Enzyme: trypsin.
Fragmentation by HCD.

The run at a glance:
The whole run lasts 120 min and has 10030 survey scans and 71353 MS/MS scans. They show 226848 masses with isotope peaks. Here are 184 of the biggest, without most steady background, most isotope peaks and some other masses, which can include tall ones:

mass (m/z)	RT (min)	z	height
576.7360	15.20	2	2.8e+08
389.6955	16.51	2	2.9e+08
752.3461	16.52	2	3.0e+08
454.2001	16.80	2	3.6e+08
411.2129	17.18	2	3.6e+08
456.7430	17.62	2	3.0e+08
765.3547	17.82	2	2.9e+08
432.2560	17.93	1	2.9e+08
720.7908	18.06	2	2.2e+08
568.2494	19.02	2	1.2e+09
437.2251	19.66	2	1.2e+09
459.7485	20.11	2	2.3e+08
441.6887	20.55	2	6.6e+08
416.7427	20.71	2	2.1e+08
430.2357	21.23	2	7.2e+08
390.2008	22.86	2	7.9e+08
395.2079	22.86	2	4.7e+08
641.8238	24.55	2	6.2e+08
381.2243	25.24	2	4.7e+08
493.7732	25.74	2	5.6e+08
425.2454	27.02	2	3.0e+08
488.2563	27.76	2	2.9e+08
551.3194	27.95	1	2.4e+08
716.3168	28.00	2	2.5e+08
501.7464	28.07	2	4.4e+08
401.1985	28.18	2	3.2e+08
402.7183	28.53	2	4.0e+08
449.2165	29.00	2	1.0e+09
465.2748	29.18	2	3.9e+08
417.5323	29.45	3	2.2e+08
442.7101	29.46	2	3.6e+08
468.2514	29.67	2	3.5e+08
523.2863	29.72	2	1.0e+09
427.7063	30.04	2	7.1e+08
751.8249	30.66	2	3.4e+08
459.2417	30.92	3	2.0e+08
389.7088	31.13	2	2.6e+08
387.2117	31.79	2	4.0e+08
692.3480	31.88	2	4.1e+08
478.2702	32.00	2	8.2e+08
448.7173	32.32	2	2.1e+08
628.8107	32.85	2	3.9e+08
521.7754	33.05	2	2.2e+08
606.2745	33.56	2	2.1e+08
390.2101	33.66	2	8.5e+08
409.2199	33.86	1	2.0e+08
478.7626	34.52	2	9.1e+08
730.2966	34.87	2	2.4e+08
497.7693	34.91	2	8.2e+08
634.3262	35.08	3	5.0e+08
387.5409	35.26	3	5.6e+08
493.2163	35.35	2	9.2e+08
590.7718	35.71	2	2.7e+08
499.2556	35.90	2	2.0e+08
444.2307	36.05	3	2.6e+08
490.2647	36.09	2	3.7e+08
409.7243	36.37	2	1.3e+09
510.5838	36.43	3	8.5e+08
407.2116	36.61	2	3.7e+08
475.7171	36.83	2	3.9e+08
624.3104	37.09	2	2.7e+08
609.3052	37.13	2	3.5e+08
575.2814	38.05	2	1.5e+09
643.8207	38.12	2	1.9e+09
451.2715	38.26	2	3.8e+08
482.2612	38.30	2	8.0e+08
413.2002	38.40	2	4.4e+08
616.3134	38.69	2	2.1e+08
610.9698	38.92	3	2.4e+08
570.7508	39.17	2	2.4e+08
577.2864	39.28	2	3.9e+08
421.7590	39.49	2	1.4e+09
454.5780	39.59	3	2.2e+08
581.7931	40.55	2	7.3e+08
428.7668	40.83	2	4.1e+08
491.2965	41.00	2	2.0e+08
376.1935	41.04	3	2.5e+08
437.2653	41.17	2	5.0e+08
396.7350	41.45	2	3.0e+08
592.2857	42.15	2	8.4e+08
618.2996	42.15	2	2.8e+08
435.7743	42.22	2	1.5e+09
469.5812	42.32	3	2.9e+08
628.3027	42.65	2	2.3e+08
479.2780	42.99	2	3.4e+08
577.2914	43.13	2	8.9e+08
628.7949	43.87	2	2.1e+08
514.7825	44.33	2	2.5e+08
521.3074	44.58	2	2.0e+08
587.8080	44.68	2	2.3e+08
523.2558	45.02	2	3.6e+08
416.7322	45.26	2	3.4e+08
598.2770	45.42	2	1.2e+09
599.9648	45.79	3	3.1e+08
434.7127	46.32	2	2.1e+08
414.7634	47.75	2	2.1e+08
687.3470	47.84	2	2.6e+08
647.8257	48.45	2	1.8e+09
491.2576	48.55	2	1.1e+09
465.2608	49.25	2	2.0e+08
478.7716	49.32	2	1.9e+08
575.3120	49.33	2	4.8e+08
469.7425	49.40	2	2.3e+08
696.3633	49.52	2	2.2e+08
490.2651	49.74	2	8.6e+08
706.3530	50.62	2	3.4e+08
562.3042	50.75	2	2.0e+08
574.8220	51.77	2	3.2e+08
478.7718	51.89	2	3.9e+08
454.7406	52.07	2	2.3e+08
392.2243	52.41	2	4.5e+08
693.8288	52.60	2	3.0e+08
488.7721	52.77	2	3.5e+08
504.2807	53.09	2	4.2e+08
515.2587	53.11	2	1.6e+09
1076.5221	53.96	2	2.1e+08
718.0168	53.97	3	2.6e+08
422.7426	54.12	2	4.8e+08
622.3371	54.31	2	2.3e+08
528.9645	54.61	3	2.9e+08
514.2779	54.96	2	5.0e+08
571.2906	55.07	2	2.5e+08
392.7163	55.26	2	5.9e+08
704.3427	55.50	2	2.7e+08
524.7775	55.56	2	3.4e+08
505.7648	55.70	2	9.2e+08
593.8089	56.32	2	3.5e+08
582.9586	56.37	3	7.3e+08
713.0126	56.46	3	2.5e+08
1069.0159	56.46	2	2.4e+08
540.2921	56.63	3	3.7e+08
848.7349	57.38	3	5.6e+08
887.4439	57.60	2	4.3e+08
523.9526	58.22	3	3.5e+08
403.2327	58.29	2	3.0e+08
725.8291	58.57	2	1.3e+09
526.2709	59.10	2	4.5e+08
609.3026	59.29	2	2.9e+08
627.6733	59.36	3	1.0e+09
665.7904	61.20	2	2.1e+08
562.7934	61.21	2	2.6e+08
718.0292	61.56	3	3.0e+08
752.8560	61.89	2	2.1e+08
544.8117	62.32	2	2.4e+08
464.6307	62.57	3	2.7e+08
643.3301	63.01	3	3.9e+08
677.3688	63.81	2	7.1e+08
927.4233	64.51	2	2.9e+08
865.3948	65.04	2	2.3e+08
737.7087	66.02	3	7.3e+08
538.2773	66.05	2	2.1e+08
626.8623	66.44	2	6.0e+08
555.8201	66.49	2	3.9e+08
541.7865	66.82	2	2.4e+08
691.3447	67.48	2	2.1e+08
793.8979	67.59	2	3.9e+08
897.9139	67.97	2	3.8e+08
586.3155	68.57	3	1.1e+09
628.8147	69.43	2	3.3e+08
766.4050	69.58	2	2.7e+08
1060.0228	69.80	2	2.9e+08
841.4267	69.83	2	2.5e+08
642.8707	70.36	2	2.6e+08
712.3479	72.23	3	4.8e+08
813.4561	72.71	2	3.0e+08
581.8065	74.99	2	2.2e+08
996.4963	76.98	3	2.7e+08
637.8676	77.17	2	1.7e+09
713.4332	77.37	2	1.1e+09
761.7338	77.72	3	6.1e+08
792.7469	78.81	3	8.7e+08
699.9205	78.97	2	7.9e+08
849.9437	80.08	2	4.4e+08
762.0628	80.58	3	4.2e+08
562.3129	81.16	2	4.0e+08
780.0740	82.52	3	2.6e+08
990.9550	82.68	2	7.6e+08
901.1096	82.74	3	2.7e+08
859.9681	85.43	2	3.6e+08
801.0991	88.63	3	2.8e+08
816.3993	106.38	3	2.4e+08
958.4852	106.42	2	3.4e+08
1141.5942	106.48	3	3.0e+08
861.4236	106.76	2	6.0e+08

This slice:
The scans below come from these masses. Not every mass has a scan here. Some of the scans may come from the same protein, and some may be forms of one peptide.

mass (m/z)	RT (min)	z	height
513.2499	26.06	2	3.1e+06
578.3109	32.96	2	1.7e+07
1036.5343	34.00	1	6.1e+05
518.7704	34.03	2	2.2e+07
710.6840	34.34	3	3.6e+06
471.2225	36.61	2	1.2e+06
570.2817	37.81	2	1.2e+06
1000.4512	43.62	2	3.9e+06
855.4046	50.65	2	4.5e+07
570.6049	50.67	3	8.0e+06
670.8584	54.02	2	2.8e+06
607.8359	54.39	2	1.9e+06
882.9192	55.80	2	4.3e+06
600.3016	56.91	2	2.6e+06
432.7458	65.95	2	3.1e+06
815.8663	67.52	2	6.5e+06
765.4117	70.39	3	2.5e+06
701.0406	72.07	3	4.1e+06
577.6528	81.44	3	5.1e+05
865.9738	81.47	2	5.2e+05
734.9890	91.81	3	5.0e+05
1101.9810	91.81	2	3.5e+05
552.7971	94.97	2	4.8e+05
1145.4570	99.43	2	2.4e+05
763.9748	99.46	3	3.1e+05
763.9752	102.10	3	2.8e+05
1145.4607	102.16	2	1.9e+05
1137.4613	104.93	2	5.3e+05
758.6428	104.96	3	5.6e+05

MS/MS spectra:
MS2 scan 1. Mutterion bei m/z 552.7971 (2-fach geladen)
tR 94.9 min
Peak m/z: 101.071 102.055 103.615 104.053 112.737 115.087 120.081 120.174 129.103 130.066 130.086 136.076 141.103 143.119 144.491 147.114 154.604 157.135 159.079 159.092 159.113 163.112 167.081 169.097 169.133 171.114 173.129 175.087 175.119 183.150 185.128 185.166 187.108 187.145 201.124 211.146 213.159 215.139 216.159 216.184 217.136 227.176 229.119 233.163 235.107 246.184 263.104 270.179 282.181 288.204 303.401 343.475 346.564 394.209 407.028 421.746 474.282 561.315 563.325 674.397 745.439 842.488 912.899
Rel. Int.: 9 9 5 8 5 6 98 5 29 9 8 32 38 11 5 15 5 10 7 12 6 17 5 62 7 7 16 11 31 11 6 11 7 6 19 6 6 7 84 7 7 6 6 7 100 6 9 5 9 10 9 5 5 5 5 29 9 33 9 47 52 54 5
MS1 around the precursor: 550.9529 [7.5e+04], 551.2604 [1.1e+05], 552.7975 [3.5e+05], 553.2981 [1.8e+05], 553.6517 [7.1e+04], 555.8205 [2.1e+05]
Rank 1: DFPALSWLR, probability 99%
Fragment annotation:
- a2, 235.107
- F immonium, 120.081
- PA internal, 169.097
- y7, 842.488
- y6, 745.439
- y5, 674.397
- PA-CO internal, 141.103
- y4, 561.315
- y1, 175.119
- y7²⁺, 421.746
- LS internal, 201.124
- LS-CO internal, 173.129
- W immonium, 159.092
- AL-CO internal, 157.135
- y2, 288.204
- b2, 263.104
- y3, 474.282
- PAL internal, 282.181
- AL internal, 185.128

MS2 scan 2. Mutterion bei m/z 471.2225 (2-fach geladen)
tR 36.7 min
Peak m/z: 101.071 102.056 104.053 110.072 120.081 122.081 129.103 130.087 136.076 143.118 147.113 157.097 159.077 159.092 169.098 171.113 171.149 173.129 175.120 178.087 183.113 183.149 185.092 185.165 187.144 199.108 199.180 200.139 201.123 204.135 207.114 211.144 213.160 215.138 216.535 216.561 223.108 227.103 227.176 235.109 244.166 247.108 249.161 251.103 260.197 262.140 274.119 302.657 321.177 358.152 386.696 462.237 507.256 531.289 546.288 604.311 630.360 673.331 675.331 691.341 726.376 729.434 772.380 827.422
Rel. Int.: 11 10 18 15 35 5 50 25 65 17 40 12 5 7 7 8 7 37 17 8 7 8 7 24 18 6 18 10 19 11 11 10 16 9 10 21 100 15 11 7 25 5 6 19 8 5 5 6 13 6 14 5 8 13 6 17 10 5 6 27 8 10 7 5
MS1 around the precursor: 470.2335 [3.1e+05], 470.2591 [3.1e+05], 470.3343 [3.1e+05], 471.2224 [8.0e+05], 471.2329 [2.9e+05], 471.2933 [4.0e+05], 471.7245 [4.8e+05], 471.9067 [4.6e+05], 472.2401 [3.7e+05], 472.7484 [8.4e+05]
Rank 1: SYSPWSSK, probability 99%
Fragment annotation:
- a2, 223.108
- Y immonium, 136.076
- y1-H2O, 129.103
- y1, 147.113
- y6, 691.341
- y1-NH3, 130.087
- b2, 251.103
- y5, 604.311
- y3, 321.177
- y4, 507.256
- W immonium, 159.092
- y5²⁺, 302.657
- y6-H2O, 673.331

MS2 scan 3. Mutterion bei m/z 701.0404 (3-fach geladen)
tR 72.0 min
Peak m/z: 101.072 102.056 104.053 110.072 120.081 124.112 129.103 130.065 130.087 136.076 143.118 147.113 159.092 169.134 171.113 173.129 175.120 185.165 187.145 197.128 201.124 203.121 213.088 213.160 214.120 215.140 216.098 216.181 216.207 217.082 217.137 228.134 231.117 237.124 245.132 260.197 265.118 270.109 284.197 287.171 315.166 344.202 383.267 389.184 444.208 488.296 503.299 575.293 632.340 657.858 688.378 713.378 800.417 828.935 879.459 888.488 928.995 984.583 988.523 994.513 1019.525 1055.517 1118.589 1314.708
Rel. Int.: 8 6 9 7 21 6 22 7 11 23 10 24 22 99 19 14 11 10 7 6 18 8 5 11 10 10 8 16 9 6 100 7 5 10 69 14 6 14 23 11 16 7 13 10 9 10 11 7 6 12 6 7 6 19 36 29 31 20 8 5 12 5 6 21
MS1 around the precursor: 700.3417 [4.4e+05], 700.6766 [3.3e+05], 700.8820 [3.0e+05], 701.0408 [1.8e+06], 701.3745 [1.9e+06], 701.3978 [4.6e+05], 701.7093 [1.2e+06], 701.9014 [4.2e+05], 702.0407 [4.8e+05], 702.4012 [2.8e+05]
Rank 1: LMVTGGVEPS(+27.99)KENLTAWIK, probability 30%; else LMVTGGVEPSKENLT(+27.99)AWIK, probability 5%
Fragment annotation for the first candidate:
- a2, 217.137
- b2, 245.132
- y16²⁺, 879.459
- y17²⁺, 928.995
- y1, 147.113
- W immonium, 159.092
- y1-H2O, 129.103
- y11, 1314.708
- y15²⁺, 828.935
- VTGG internal, 315.166
- y2, 260.197
- y11²⁺, 657.858
- y1-NH3, 130.087
- MVTG internal, 389.184
- GGV internal, 214.120
- M immonium, 104.053
- TGG internal, 216.098
- b3, 344.202
- y12-H2O²⁺, 713.378
- y14²⁺, 800.417
- E immonium, 102.056
- y18²⁺, 994.513

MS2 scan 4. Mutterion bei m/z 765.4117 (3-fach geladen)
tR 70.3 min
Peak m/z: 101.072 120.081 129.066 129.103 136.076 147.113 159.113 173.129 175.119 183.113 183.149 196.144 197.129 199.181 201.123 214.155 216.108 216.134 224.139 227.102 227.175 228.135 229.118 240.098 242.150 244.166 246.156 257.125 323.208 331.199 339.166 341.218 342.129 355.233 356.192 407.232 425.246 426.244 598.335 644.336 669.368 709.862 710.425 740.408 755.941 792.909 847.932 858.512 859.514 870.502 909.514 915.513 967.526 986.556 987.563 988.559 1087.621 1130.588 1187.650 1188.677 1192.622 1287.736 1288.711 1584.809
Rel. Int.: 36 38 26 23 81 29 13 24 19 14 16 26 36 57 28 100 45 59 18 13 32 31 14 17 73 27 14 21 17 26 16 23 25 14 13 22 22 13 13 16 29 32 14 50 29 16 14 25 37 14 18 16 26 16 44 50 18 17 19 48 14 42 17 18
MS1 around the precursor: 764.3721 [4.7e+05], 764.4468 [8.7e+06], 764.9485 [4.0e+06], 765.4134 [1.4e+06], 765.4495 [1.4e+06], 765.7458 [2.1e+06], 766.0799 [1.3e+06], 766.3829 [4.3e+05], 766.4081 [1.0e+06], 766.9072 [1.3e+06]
Rank 1: IIQQVQPDEIYNLAAQSHVK, probability 90%
Fragment annotation:
- Y immonium, 136.076
- a2, 199.181
- y7, 740.408
- Q immonium, 101.072
- b2, 227.175
- y1, 147.113
- y6, 669.368
- y9, 967.526
- PDE internal, 342.129
- y1-H2O, 129.103
- y14, 1584.809
- y10, 1130.588
- y14²⁺, 792.909
- b3, 355.233
- y15-H2O²⁺, 847.932
- b6, 710.425
- QQV internal, 356.192
- y5, 598.335

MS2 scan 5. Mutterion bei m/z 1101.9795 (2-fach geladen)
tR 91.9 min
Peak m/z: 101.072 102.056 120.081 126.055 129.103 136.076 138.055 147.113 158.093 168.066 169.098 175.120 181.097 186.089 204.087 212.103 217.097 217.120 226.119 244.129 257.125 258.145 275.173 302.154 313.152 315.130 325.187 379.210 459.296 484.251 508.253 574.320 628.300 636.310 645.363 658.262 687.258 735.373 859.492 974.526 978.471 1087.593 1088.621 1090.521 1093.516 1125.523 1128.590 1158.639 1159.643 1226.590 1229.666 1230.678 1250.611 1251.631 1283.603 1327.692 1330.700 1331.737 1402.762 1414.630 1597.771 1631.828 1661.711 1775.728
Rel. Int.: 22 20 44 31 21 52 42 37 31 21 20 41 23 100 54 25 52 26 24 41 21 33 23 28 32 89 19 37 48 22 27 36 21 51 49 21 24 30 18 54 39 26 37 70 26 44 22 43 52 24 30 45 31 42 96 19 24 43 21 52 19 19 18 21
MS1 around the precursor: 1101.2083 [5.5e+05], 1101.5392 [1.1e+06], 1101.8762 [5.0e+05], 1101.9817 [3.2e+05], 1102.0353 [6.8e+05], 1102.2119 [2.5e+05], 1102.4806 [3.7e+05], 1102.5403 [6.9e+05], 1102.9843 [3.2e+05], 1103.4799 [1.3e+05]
Rank 1: NAELDDMMGTFNEVQEGFR, probability 99%
Fragment annotation:
- b2, 186.089
- y11, 1283.603
- b3, 315.130
- y12, 1414.630
- y5, 636.310
- y9, 1125.523
- F immonium, 120.081
- y1, 175.120
- y8, 978.471
- y3, 379.210
- a2, 158.093
- y6, 735.373
- y4, 508.253
- y10, 1226.590
- Q immonium, 101.072
- y15, 1775.728
- b6, 658.262
- E immonium, 102.056

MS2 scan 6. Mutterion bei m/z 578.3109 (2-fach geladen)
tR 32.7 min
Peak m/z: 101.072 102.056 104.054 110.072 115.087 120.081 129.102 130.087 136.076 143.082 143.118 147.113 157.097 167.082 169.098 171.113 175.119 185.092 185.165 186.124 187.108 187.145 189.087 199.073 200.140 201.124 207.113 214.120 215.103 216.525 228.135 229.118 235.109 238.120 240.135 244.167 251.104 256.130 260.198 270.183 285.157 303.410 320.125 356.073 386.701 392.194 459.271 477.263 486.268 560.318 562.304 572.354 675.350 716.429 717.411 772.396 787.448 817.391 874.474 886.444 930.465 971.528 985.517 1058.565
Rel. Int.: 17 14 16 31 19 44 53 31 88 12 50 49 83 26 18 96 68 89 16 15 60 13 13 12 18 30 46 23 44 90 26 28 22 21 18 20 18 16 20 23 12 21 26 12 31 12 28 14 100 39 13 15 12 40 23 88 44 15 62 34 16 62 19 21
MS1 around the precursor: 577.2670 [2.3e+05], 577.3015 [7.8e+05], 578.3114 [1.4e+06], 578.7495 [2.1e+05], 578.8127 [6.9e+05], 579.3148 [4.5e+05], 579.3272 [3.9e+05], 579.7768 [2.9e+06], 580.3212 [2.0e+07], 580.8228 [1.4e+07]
Rank 1: PSPSAGSLGGVAR, probability 99%
Fragment annotation:
- y11²⁺, 486.268
- b2, 185.092
- a2, 157.097
- y1, 175.119
- y10, 874.474
- y11, 971.528
- y9, 787.448
- y5, 459.271
- b2-H2O, 167.082
- LGG internal, 228.135
- GGV internal, 214.120
- y12, 1058.565
- PSA-H2O internal, 238.120
- PSA internal, 256.130
- y6, 572.354
- y11-H2O²⁺, 477.263
- GGVA internal, 285.157

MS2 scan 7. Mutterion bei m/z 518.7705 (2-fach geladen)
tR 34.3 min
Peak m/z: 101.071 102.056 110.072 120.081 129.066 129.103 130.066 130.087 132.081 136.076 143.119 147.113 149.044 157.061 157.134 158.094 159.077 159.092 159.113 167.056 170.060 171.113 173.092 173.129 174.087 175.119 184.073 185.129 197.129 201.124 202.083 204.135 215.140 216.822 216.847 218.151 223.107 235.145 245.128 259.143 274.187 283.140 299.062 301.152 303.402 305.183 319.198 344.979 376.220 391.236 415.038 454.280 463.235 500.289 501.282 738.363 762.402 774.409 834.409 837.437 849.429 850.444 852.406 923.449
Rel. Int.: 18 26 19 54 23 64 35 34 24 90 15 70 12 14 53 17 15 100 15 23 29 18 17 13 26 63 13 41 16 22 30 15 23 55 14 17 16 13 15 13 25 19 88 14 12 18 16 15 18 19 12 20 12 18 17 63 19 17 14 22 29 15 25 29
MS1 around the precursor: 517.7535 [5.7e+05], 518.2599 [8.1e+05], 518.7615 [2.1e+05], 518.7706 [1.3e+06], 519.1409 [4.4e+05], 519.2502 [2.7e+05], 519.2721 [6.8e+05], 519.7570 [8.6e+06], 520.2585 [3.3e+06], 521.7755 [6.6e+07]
Rank 1: IAEEAFATGK, probability 99%
Fragment annotation:
- y1, 147.113
- y1-H2O, 129.103
- F immonium, 120.081
- a2, 157.134
- b2, 185.129
- y1-NH3, 130.087
- y9, 923.449
- E immonium, 102.056
- y8, 852.406
- y4, 376.220
- y3, 305.183
- y2, 204.135
- y8-H2O, 834.409

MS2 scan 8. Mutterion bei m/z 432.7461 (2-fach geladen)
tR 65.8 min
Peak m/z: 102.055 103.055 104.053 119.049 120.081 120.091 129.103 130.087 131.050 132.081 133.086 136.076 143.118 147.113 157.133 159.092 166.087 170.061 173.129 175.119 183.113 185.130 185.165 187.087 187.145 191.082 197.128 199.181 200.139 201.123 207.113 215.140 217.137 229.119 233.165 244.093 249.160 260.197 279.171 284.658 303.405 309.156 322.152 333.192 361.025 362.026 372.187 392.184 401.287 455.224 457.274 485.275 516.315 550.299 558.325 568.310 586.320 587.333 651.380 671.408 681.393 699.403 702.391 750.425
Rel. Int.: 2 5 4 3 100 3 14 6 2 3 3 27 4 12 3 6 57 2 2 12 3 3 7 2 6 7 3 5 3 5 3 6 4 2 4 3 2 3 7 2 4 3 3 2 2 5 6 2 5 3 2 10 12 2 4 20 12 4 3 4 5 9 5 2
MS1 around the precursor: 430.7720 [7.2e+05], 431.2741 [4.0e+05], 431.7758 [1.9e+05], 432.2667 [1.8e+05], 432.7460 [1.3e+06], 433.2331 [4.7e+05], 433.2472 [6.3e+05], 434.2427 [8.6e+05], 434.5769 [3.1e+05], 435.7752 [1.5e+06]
Rank 1: AKEKEIF, probability 80%
Fragment annotation:
- F immonium, 120.081
- y1, 166.087
- b5-H2O, 568.310
- b5, 586.320
- b6, 699.403
- y2, 279.171
- b6-H2O, 681.393
- a6, 671.408
- a5, 558.325
- b2, 200.139
- b2-NH3, 183.113
- b5-H2O²⁺, 284.658
- b4, 457.274
- E immonium, 102.055

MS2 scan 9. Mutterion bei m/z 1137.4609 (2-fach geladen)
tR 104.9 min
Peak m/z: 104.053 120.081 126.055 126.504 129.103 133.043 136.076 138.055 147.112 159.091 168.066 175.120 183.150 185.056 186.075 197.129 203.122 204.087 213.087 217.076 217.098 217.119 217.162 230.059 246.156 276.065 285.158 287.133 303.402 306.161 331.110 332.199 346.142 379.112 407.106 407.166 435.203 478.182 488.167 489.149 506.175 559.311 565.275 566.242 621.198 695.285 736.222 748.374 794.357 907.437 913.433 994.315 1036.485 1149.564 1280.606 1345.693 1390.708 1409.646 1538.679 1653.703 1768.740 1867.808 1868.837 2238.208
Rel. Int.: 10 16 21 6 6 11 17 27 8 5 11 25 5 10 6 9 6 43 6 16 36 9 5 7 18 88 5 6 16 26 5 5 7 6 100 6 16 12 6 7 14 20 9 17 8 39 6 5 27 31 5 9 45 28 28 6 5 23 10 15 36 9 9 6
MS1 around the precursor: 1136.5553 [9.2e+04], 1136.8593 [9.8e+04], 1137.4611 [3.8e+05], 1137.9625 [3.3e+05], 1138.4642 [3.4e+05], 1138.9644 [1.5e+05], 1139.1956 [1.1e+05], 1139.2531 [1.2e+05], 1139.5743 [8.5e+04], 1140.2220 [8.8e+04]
Rank 1: C(+57.02)DMVDDEEMLELVEMEMR, probability 99%
Fragment annotation:
- b3, 407.106
- b2, 276.065
- y8, 1036.485
- y5, 695.285
- y14, 1768.740
- y7, 907.437
- y9, 1149.564
- y10, 1280.606
- y6, 794.357
- y2, 306.161
- y1, 175.120
- y11, 1409.646
- y4, 566.242
- y3, 435.203
- y13, 1653.703
- b4, 506.175
- a4, 478.182
- a1, 133.043
- M immonium, 104.053
- y12, 1538.679
- y15, 1867.808
- b8, 994.315
- b5, 621.198
- DMV internal, 346.142
- DDEE internal, 489.149
- b6, 736.222
- a3, 379.112
- b4-H2O, 488.167

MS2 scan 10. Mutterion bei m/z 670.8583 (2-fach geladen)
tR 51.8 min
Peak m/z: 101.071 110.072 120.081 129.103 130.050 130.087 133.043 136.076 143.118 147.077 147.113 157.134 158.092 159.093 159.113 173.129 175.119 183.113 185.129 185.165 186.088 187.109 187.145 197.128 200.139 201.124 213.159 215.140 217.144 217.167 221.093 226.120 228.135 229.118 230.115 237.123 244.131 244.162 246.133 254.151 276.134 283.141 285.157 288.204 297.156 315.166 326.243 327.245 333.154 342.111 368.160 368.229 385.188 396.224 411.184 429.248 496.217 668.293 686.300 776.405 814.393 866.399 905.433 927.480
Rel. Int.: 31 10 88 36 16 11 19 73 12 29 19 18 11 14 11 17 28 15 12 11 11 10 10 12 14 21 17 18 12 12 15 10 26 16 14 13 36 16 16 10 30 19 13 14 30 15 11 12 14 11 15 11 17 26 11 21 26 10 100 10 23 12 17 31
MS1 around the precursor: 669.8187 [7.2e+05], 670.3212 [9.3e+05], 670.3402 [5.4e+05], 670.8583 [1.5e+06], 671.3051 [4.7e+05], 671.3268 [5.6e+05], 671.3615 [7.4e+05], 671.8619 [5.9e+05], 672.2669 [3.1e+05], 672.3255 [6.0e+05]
Rank 1: GGLSVIKPPTDEQ, probability 99%
Fragment annotation:
- y6, 686.300
- Q immonium, 101.071
- y8, 927.480
- b4-H2O, 297.156
- y1, 147.077
- b5-H2O, 396.224
- b3, 228.135
- y7, 814.393
- y1-NH3, 130.050
- b4, 315.166
- a3, 200.139
- y6-H2O, 668.293

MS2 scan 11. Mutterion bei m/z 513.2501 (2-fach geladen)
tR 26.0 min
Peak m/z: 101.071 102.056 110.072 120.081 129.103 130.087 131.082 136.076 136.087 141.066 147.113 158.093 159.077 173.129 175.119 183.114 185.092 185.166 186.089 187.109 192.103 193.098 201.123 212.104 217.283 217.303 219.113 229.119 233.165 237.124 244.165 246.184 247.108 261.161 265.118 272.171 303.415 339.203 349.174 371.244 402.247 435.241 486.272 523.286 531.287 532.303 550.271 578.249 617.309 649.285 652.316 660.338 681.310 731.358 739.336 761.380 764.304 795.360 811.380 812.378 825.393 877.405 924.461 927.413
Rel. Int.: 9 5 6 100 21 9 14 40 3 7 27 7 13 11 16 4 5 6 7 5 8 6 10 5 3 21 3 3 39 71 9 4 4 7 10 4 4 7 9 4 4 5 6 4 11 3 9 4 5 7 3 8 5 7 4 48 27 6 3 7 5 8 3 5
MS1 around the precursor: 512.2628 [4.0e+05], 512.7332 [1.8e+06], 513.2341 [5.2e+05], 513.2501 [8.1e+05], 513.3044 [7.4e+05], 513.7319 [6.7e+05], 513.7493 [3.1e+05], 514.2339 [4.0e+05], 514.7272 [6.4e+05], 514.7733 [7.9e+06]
Rank 1: TYTEENLR, probability 99%
Fragment annotation:
- a2, 237.124
- y6, 761.380
- Y immonium, 136.076
- y1, 175.119
- y4, 531.287
- b2, 265.118
- y5, 660.338
- y1-NH3, 158.093
- E immonium, 102.056
- y3, 402.247
- b2-H2O, 247.108

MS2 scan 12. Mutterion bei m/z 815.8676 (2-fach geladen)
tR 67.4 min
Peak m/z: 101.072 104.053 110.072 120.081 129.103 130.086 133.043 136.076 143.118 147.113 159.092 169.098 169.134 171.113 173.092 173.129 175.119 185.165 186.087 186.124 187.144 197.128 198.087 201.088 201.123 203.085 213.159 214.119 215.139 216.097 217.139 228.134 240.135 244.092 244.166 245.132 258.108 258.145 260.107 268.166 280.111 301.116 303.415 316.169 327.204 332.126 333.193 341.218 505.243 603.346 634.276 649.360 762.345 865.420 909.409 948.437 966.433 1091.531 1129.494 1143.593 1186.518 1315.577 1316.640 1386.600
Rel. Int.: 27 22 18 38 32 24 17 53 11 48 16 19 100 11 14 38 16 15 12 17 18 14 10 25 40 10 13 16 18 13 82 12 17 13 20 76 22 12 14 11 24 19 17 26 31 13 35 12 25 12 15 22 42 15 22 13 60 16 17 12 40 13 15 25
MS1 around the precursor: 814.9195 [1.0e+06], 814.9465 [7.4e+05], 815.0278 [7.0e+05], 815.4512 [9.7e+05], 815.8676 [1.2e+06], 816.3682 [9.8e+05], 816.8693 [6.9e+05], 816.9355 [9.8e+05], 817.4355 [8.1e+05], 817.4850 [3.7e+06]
Rank 1: LMAEGYGFGAEGDWK, probability 99%
Fragment annotation:
- a2, 217.139
- b2, 245.132
- y9, 966.433
- Y immonium, 136.076
- y1, 147.113
- y7, 762.345
- y11, 1186.518
- F immonium, 120.081
- y2, 333.193
- y1-H2O, 129.103
- b3, 316.169
- y4, 505.243
- y13, 1386.600
- AE internal, 201.088
- y1-NH3, 130.086
- AEG internal, 258.108
- M immonium, 104.053
- y8, 909.409
- y10, 1129.494
- W immonium, 159.092
- AE-CO internal, 173.092
- MAE internal, 332.126
- MA internal, 203.085

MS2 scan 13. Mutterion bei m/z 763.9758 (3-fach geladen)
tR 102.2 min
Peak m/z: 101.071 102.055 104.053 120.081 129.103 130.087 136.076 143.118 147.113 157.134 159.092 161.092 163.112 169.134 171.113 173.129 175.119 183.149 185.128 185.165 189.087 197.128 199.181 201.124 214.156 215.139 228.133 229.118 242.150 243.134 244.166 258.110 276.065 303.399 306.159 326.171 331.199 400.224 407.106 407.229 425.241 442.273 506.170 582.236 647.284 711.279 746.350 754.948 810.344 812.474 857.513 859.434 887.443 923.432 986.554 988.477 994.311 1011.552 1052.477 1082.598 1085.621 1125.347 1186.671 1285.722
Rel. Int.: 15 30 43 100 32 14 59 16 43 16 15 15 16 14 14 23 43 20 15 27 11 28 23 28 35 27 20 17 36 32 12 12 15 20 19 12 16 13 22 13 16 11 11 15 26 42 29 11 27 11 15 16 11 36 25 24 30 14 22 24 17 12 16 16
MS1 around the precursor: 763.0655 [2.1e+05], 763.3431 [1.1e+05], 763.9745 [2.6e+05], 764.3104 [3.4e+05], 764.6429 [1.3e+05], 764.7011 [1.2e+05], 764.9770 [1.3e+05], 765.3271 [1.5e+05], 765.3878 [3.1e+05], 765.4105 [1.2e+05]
Relative to scan 9, this peptide measures about 16.00 Da heavier. Shared peaks include scan 9's b2, b3, b4, b8, y1 and y2. Shifted by that mass: that scan's y4 to 582.236, y5 to 711.279, y6 to 810.344, y7 to 923.432, y8 to 1052.477.
Rank 1: C(+57.02)DMVDDEEMLELVEM(+15.99)EMR, probability 95%
Fragment annotation:
- M immonium, 104.053
- y1, 175.119
- y5, 711.279
- y7, 923.432
- b8, 994.311
- E immonium, 102.055
- y6-CH4SO, 746.350
- y6, 810.344
- y5-CH4SO, 647.284
- y8-CH4SO, 988.477
- y8, 1052.477
- b3, 407.106
- y2, 306.159
- y7-CH4SO, 859.434
- b2, 276.065
- y4, 582.236
- b9, 1125.347
- b4, 506.170

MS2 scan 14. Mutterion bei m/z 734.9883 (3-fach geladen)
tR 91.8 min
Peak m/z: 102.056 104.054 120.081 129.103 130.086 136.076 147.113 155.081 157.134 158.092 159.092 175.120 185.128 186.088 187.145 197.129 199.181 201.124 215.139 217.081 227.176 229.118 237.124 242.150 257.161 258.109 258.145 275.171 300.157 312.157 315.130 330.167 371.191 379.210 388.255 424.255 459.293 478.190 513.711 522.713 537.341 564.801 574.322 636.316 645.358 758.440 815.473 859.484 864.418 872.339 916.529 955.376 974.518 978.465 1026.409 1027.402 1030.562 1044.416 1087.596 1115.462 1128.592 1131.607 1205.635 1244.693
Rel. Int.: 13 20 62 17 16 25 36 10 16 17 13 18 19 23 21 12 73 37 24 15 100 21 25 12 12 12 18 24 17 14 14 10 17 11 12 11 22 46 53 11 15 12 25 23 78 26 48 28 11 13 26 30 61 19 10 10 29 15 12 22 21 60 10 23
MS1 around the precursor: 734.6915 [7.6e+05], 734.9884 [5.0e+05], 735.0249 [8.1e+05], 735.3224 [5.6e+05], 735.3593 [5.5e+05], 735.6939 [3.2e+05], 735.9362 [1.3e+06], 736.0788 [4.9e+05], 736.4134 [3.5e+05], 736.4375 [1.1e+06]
The same neutral mass as scan 5, in a different charge state and at about the same time. The peaks in common include scan 5's b2, b3, y1, y3, y5 and y8.
Rank 1: NAELDDMMGTFNEVQEGFR, probability 90%
Fragment annotation:
- F immonium, 120.081
- y5, 636.316
- b2, 186.088
- M immonium, 104.054
- y8, 978.465
- y1, 175.120
- a2, 158.092
- b3, 315.130
- E immonium, 102.056
- y7, 864.418
- y3, 379.210

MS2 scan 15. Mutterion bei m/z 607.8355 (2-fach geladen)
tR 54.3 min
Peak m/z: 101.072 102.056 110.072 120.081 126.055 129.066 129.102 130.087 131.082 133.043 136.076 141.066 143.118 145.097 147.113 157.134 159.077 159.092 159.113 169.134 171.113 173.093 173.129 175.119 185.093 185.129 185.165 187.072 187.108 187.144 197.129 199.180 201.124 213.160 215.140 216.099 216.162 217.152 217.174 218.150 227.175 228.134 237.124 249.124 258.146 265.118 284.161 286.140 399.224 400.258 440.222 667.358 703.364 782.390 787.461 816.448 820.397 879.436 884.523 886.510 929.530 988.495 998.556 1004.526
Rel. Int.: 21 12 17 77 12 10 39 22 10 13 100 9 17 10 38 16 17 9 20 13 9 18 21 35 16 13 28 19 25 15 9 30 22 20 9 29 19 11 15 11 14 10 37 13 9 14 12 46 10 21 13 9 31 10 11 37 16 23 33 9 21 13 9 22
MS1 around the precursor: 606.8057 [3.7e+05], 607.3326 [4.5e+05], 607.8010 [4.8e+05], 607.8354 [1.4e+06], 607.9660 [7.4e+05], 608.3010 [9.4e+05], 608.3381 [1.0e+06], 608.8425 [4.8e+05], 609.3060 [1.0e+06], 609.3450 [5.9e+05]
Rank 1: ADVLIEDQLAK, probability 99%
Fragment annotation:
- b3, 286.140
- y1-H2O, 129.102
- y1, 147.113
- y7, 816.448
- y6, 703.364
- y2-NH3, 201.124
- y1-NH3, 130.087
- y8, 929.530
- Q immonium, 101.072
- b2, 187.072
- a2, 159.077
- E immonium, 102.056
- y2, 218.150
- b4, 399.224
- a3, 258.146

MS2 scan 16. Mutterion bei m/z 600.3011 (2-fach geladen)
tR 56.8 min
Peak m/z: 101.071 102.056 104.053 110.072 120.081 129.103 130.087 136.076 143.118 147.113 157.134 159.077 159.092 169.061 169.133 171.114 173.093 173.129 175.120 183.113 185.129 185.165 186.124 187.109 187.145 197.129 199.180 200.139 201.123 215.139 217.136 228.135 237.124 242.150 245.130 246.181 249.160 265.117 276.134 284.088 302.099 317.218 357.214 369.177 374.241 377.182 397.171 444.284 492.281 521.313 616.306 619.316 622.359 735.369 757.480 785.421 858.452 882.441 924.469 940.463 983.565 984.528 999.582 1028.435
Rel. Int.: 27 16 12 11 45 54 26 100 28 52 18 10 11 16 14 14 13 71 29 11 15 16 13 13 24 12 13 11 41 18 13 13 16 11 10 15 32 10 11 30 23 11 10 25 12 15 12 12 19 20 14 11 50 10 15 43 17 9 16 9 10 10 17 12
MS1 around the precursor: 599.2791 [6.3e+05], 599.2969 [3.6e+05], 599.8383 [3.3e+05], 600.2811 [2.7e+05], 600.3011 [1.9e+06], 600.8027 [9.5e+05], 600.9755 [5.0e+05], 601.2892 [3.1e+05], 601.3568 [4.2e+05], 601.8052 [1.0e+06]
Rank 1: EGDLYTFQVK, probability 99%
Fragment annotation:
- Y immonium, 136.076
- y1-H2O, 129.103
- y1, 147.113
- y5, 622.359
- F immonium, 120.081
- y6, 785.421
- b3-H2O, 284.088
- Q immonium, 101.071
- y1-NH3, 130.087
- b3, 302.099
- y4, 521.313
- a1, 102.056
- b2-H2O, 169.061
- TFQ internal, 377.182
- y2, 246.181
- b4-H2O, 397.171
- y3, 374.241
- a2, 159.077
- y3-NH3, 357.214

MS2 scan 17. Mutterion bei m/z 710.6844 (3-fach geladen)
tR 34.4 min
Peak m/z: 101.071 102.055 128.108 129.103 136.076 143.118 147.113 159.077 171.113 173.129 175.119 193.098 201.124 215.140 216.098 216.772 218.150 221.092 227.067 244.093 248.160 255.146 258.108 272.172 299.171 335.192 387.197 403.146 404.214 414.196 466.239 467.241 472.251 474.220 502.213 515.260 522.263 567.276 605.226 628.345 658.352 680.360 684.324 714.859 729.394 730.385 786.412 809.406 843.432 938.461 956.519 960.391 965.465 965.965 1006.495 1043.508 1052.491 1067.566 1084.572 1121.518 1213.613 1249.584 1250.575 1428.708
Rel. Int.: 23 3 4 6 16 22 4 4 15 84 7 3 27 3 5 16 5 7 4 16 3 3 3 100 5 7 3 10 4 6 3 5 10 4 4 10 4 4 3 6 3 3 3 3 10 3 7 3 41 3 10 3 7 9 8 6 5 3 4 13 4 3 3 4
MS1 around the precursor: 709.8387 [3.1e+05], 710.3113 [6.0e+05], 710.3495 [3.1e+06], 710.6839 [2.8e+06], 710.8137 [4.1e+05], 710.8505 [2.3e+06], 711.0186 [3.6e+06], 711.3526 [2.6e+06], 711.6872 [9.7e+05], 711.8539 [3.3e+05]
Rank 1: TVTGEDVSQE(+14.02)NLGGASVHSTK, probability 60%
Fragment annotation:
- a2, 173.129
- y9, 843.432
- b2, 201.124
- Q immonium, 101.071
- y7, 729.394
- y10, 956.519
- TGED internal, 403.146
- y4, 472.251
- y19²⁺ isotope, 965.965
- y19²⁺, 965.465
- y8, 786.412
- y3, 335.192
- y1-H2O, 129.103
- GAS internal, 216.098
- LGGA internal, 299.171
- y1, 147.113
- y12, 1213.613
- y14, 1428.708
- y6, 658.352
- y14²⁺, 714.859
- E immonium, 102.055
- y2, 248.160
- b7-H2O, 684.324

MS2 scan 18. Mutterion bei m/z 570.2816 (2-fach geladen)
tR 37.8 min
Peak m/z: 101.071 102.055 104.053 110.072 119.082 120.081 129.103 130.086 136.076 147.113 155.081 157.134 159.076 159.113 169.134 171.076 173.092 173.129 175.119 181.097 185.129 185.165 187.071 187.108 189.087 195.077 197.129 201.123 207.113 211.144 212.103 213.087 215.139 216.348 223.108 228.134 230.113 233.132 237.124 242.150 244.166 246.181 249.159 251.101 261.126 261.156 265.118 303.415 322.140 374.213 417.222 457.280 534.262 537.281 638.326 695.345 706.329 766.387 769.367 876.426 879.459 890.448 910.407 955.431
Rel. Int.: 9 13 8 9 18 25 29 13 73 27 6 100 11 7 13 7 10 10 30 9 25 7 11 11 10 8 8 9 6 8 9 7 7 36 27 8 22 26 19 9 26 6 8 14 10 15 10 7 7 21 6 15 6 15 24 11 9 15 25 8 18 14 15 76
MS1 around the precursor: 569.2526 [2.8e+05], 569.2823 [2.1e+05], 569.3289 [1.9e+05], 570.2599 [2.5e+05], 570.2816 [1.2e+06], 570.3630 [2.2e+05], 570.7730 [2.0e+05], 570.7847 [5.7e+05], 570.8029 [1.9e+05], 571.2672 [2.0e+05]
Rank 1: AIGEMTYGAAR, probability 99%
Fragment annotation:
- a2, 157.134
- y9, 955.431
- Y immonium, 136.076
- y1, 175.119
- b2, 185.129
- y7, 769.367
- y6, 638.326
- y4, 374.213
- y5, 537.281
- E immonium, 102.055
- b3, 242.150
- M immonium, 104.053
- TYG internal, 322.140

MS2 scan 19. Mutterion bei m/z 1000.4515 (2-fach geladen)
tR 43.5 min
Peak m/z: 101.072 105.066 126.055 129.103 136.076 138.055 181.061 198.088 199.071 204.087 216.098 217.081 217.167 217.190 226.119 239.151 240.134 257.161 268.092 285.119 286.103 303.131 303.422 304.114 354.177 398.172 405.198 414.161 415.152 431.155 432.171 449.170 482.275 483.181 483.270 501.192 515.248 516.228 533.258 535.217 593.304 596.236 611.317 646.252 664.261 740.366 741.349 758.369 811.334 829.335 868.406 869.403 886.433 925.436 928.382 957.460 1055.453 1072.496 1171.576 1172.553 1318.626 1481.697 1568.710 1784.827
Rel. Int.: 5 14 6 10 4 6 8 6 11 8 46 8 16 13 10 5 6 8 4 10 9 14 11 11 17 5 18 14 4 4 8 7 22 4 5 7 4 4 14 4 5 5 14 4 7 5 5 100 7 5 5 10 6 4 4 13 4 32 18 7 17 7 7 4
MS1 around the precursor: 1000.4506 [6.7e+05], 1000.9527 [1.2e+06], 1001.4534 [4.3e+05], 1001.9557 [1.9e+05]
Rank 1: SQSESYFVDAQPQQKEE, probability 99%
Fragment annotation:
- y6, 758.369
- b2, 216.098
- y9, 1072.496
- PQQK internal, 482.275
- y3, 405.198
- y10, 1171.576
- QPQ internal, 354.177
- y11, 1318.626
- b3, 303.131
- y4, 533.258
- PQQKE internal, 611.317
- b4-H2O, 414.161
- y8, 957.460
- SES internal, 304.114
- b2-NH3, 199.071
- QP internal, 226.119
- b3-H2O, 285.119
- y7-NH3, 869.403
- b3-NH3, 286.103
- SE internal, 217.081
- QK internal, 257.161
- b4, 432.171
- b5-H2O, 501.192
- y13, 1568.710
- b7-H2O, 811.334
- y12, 1481.697
- b6-H2O, 664.261
- y7, 886.433
- b2-H2O, 198.088
- y7-H2O, 868.406
- Q immonium, 101.072
- b7, 829.335
- SYF internal, 398.172
- y12²⁺, 741.349
- y6-H2O, 740.366
- y15, 1784.827
- y4-NH3, 516.228
- y4-H2O, 515.248
- b4-NH3, 415.152
- Y immonium, 136.076
- y9-NH3, 1055.453

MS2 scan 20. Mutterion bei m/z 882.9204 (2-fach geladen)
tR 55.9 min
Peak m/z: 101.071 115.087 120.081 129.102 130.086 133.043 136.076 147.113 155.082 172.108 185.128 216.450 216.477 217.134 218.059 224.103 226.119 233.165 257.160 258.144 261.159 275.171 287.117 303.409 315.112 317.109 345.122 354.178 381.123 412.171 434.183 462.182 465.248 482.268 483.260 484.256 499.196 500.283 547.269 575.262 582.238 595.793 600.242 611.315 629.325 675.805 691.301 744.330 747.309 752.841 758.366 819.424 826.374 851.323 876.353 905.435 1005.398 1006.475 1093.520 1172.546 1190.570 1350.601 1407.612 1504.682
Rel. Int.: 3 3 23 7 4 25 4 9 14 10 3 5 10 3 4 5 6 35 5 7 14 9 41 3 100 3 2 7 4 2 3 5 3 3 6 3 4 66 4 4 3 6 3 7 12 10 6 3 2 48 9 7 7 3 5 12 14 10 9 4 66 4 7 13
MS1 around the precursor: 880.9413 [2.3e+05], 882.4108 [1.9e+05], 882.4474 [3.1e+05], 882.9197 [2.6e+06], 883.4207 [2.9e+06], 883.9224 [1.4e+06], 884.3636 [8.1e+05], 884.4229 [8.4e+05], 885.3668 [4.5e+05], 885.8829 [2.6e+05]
Rank 1: IFPGC(+57.02)PSTFEEPQQK, probability 99%
Fragment annotation:
- PGC(+57.02) internal, 315.112
- y10, 1190.570
- y4, 500.283
- y13²⁺, 752.841
- a2, 233.165
- C(cam) immonium, 133.043
- F immonium, 120.081
- b2, 261.159
- PG internal, 155.082
- y13, 1504.682
- y7, 905.435
- y5, 629.325
- y11²⁺, 675.805
- y8, 1006.475
- y6, 758.366
- y1, 147.113
- y2, 275.171
- y9, 1093.520
- PQQ internal, 354.178
- y5-H2O, 611.315
- y1-H2O, 129.102
- y14²⁺, 826.374
- y12, 1407.612
- y2-NH3, 258.144
- PQ internal, 226.119
- y10²⁺, 595.793
- y4-NH3, 483.260
- FPGC(+57.02) internal, 462.182
- y2-H2O, 257.160
- GC(+57.02) internal, 218.059
- y1-NH3, 130.086
- y9²⁺, 547.269
- y10-H2O, 1172.546
- b5, 575.262
- PGC(+57.02)PS internal, 499.196
- y11, 1350.601
- y13-NH3²⁺, 744.330
- PGC(+57.02)PST internal, 600.242
- Q immonium, 101.071
- C(+57.02)PS internal, 345.122

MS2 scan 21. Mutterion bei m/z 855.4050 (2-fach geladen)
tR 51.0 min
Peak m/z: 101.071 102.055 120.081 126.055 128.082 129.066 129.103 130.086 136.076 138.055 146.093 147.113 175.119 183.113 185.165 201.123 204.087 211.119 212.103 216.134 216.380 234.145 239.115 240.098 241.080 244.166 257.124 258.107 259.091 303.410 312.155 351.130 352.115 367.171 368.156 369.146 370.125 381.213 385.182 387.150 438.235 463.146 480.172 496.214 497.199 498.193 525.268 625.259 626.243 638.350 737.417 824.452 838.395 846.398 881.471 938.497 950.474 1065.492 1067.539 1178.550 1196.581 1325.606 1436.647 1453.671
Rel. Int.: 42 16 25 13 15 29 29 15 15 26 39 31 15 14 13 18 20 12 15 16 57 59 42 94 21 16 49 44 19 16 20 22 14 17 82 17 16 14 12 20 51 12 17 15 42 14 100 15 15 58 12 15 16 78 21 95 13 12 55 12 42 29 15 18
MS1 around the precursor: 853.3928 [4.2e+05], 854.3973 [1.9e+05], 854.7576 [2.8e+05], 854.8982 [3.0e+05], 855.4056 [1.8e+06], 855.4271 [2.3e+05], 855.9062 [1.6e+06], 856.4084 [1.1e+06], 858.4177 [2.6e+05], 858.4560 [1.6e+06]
Rank 1: QQQEEEGGSVLSGFSK, probability 99%
Fragment annotation:
- y5, 525.268
- y10, 938.497
- b2-NH3, 240.098
- b3-NH3, 368.156
- prec-H2O²⁺, 846.398
- y2, 234.145
- y6, 638.350
- y11, 1067.539
- y4, 438.235
- b2, 257.124
- QE internal, 258.107
- b2-H2O, 239.115
- a1, 101.071
- b4-NH3, 497.199
- y12, 1196.581
- y1, 147.113
- y1-H2O, 129.103
- y13, 1325.606
- F immonium, 120.081
- y9, 881.471
- EE-H2O internal, 241.080
- QEE internal, 387.150
- EE internal, 259.091
- y14, 1453.671
- LS internal, 201.123
- b3-H2O, 367.171
- y2-H2O, 216.134
- E immonium, 102.055
- b4-H2O, 496.214
- y8, 824.452
- y1-NH3, 130.086
- y14-NH3, 1436.647
- b5-NH3, 626.243
- b5-H2O, 625.259
- LS-H2O internal, 183.113
- y3, 381.213
- b3, 385.182
- y7, 737.417

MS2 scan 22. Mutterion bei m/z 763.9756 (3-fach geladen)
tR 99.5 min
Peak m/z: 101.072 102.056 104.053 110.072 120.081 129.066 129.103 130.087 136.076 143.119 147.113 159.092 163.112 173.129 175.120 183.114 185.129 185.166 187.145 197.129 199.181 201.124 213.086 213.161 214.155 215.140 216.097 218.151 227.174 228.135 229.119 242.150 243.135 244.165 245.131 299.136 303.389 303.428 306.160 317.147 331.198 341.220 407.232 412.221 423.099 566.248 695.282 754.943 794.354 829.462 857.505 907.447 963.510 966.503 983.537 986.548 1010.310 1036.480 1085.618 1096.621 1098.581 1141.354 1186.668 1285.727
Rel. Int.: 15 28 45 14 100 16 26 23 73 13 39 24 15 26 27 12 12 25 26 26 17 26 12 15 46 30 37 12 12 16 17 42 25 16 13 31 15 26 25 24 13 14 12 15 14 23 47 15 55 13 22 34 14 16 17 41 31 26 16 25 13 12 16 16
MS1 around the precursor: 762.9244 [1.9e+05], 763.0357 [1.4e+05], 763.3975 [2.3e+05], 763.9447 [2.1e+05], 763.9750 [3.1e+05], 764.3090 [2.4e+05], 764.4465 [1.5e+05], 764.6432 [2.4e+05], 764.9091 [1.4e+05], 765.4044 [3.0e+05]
Against scan 9, this peptide measures about 16.00 Da heavier. Shared peaks include scan 9's y1, y2, y4, y5, y6, y7 and y8. Shifted by that mass: that scan's b3 to 423.099, b8 to 1010.310.
Rank 1: C(+57.02)DM(+15.99)VDDEEMLELVEMEMR, probability 99%
Fragment annotation:
- y6, 794.354
- y5, 695.282
- M immonium, 104.053
- y7, 907.447
- b8, 1010.310
- E immonium, 102.056
- y1, 175.120
- y8, 1036.480
- y2, 306.160
- y4, 566.248
- b3, 423.099
- b9, 1141.354

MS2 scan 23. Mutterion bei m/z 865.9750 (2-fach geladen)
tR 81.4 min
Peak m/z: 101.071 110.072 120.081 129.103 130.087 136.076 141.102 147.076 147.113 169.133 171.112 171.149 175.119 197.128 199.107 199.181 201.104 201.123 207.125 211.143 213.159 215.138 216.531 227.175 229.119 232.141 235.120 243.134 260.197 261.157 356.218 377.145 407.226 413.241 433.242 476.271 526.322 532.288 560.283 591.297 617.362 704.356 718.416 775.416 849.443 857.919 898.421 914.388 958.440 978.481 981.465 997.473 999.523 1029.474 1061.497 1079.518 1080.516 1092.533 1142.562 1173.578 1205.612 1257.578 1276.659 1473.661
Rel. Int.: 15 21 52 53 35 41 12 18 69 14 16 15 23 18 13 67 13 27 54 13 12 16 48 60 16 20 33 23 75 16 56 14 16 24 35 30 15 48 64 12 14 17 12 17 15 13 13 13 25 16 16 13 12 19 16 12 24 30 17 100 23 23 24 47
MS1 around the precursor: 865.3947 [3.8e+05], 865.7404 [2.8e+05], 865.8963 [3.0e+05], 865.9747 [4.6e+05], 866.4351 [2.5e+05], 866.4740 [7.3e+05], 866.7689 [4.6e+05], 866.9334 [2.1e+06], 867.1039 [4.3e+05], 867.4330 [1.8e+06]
Rank 1: IIEVAINEMTAITGQK, probability 99%
Fragment annotation:
- y1, 147.113
- a2, 199.181
- b2, 227.175
- b3, 356.218
- y1-H2O, 129.103
- y1-NH3, 130.087
- y4, 433.242
- y10, 1092.533
- IEVA internal, 413.241
- y12, 1276.659
- y11, 1205.612
- y9, 978.481
- y8, 849.443
- b5, 526.322
- Q immonium, 101.071
- y6, 617.362
- y7, 718.416

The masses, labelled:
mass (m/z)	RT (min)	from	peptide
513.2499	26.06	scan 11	TYTEENLR
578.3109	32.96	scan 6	PSPSAGSLGGVAR
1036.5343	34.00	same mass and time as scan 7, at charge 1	IAEEAFATGK
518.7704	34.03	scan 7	IAEEAFATGK
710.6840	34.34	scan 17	TVTGEDVSQE(+14.02)NLGGASVHSTK (uncertain)
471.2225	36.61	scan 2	SYSPWSSK
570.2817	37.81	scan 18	AIGEMTYGAAR
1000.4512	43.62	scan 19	SQSESYFVDAQPQQKEE
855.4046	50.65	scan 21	QQQEEEGGSVLSGFSK
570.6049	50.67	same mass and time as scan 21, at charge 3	QQQEEEGGSVLSGFSK
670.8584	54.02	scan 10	GGLSVIKPPTDEQ
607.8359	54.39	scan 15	ADVLIEDQLAK
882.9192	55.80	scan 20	IFPGC(+57.02)PSTFEEPQQK
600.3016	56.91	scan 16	EGDLYTFQVK
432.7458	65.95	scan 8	AKEKEIF (uncertain)
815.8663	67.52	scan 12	LMAEGYGFGAEGDWK
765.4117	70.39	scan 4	IIQQVQPDEIYNLAAQSHVK
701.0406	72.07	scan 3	LMVTGGVEPS(+27.99)KENLTAWIK (only a guess)
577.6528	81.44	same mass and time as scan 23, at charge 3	IIEVAINEMTAITGQK
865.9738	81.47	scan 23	IIEVAINEMTAITGQK
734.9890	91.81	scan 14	NAELDDMMGTFNEVQEGFR
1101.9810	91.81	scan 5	NAELDDMMGTFNEVQEGFR
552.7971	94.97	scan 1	DFPALSWLR
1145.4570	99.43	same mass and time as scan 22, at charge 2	C(+57.02)DM(+15.99)VDDEEMLELVEMEMR
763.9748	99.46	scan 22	C(+57.02)DM(+15.99)VDDEEMLELVEMEMR
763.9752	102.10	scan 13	C(+57.02)DMVDDEEMLELVEM(+15.99)EMR
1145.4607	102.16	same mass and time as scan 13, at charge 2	C(+57.02)DMVDDEEMLELVEM(+15.99)EMR
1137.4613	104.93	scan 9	C(+57.02)DMVDDEEMLELVEMEMR
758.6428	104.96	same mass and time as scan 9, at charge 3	C(+57.02)DMVDDEEMLELVEMEMR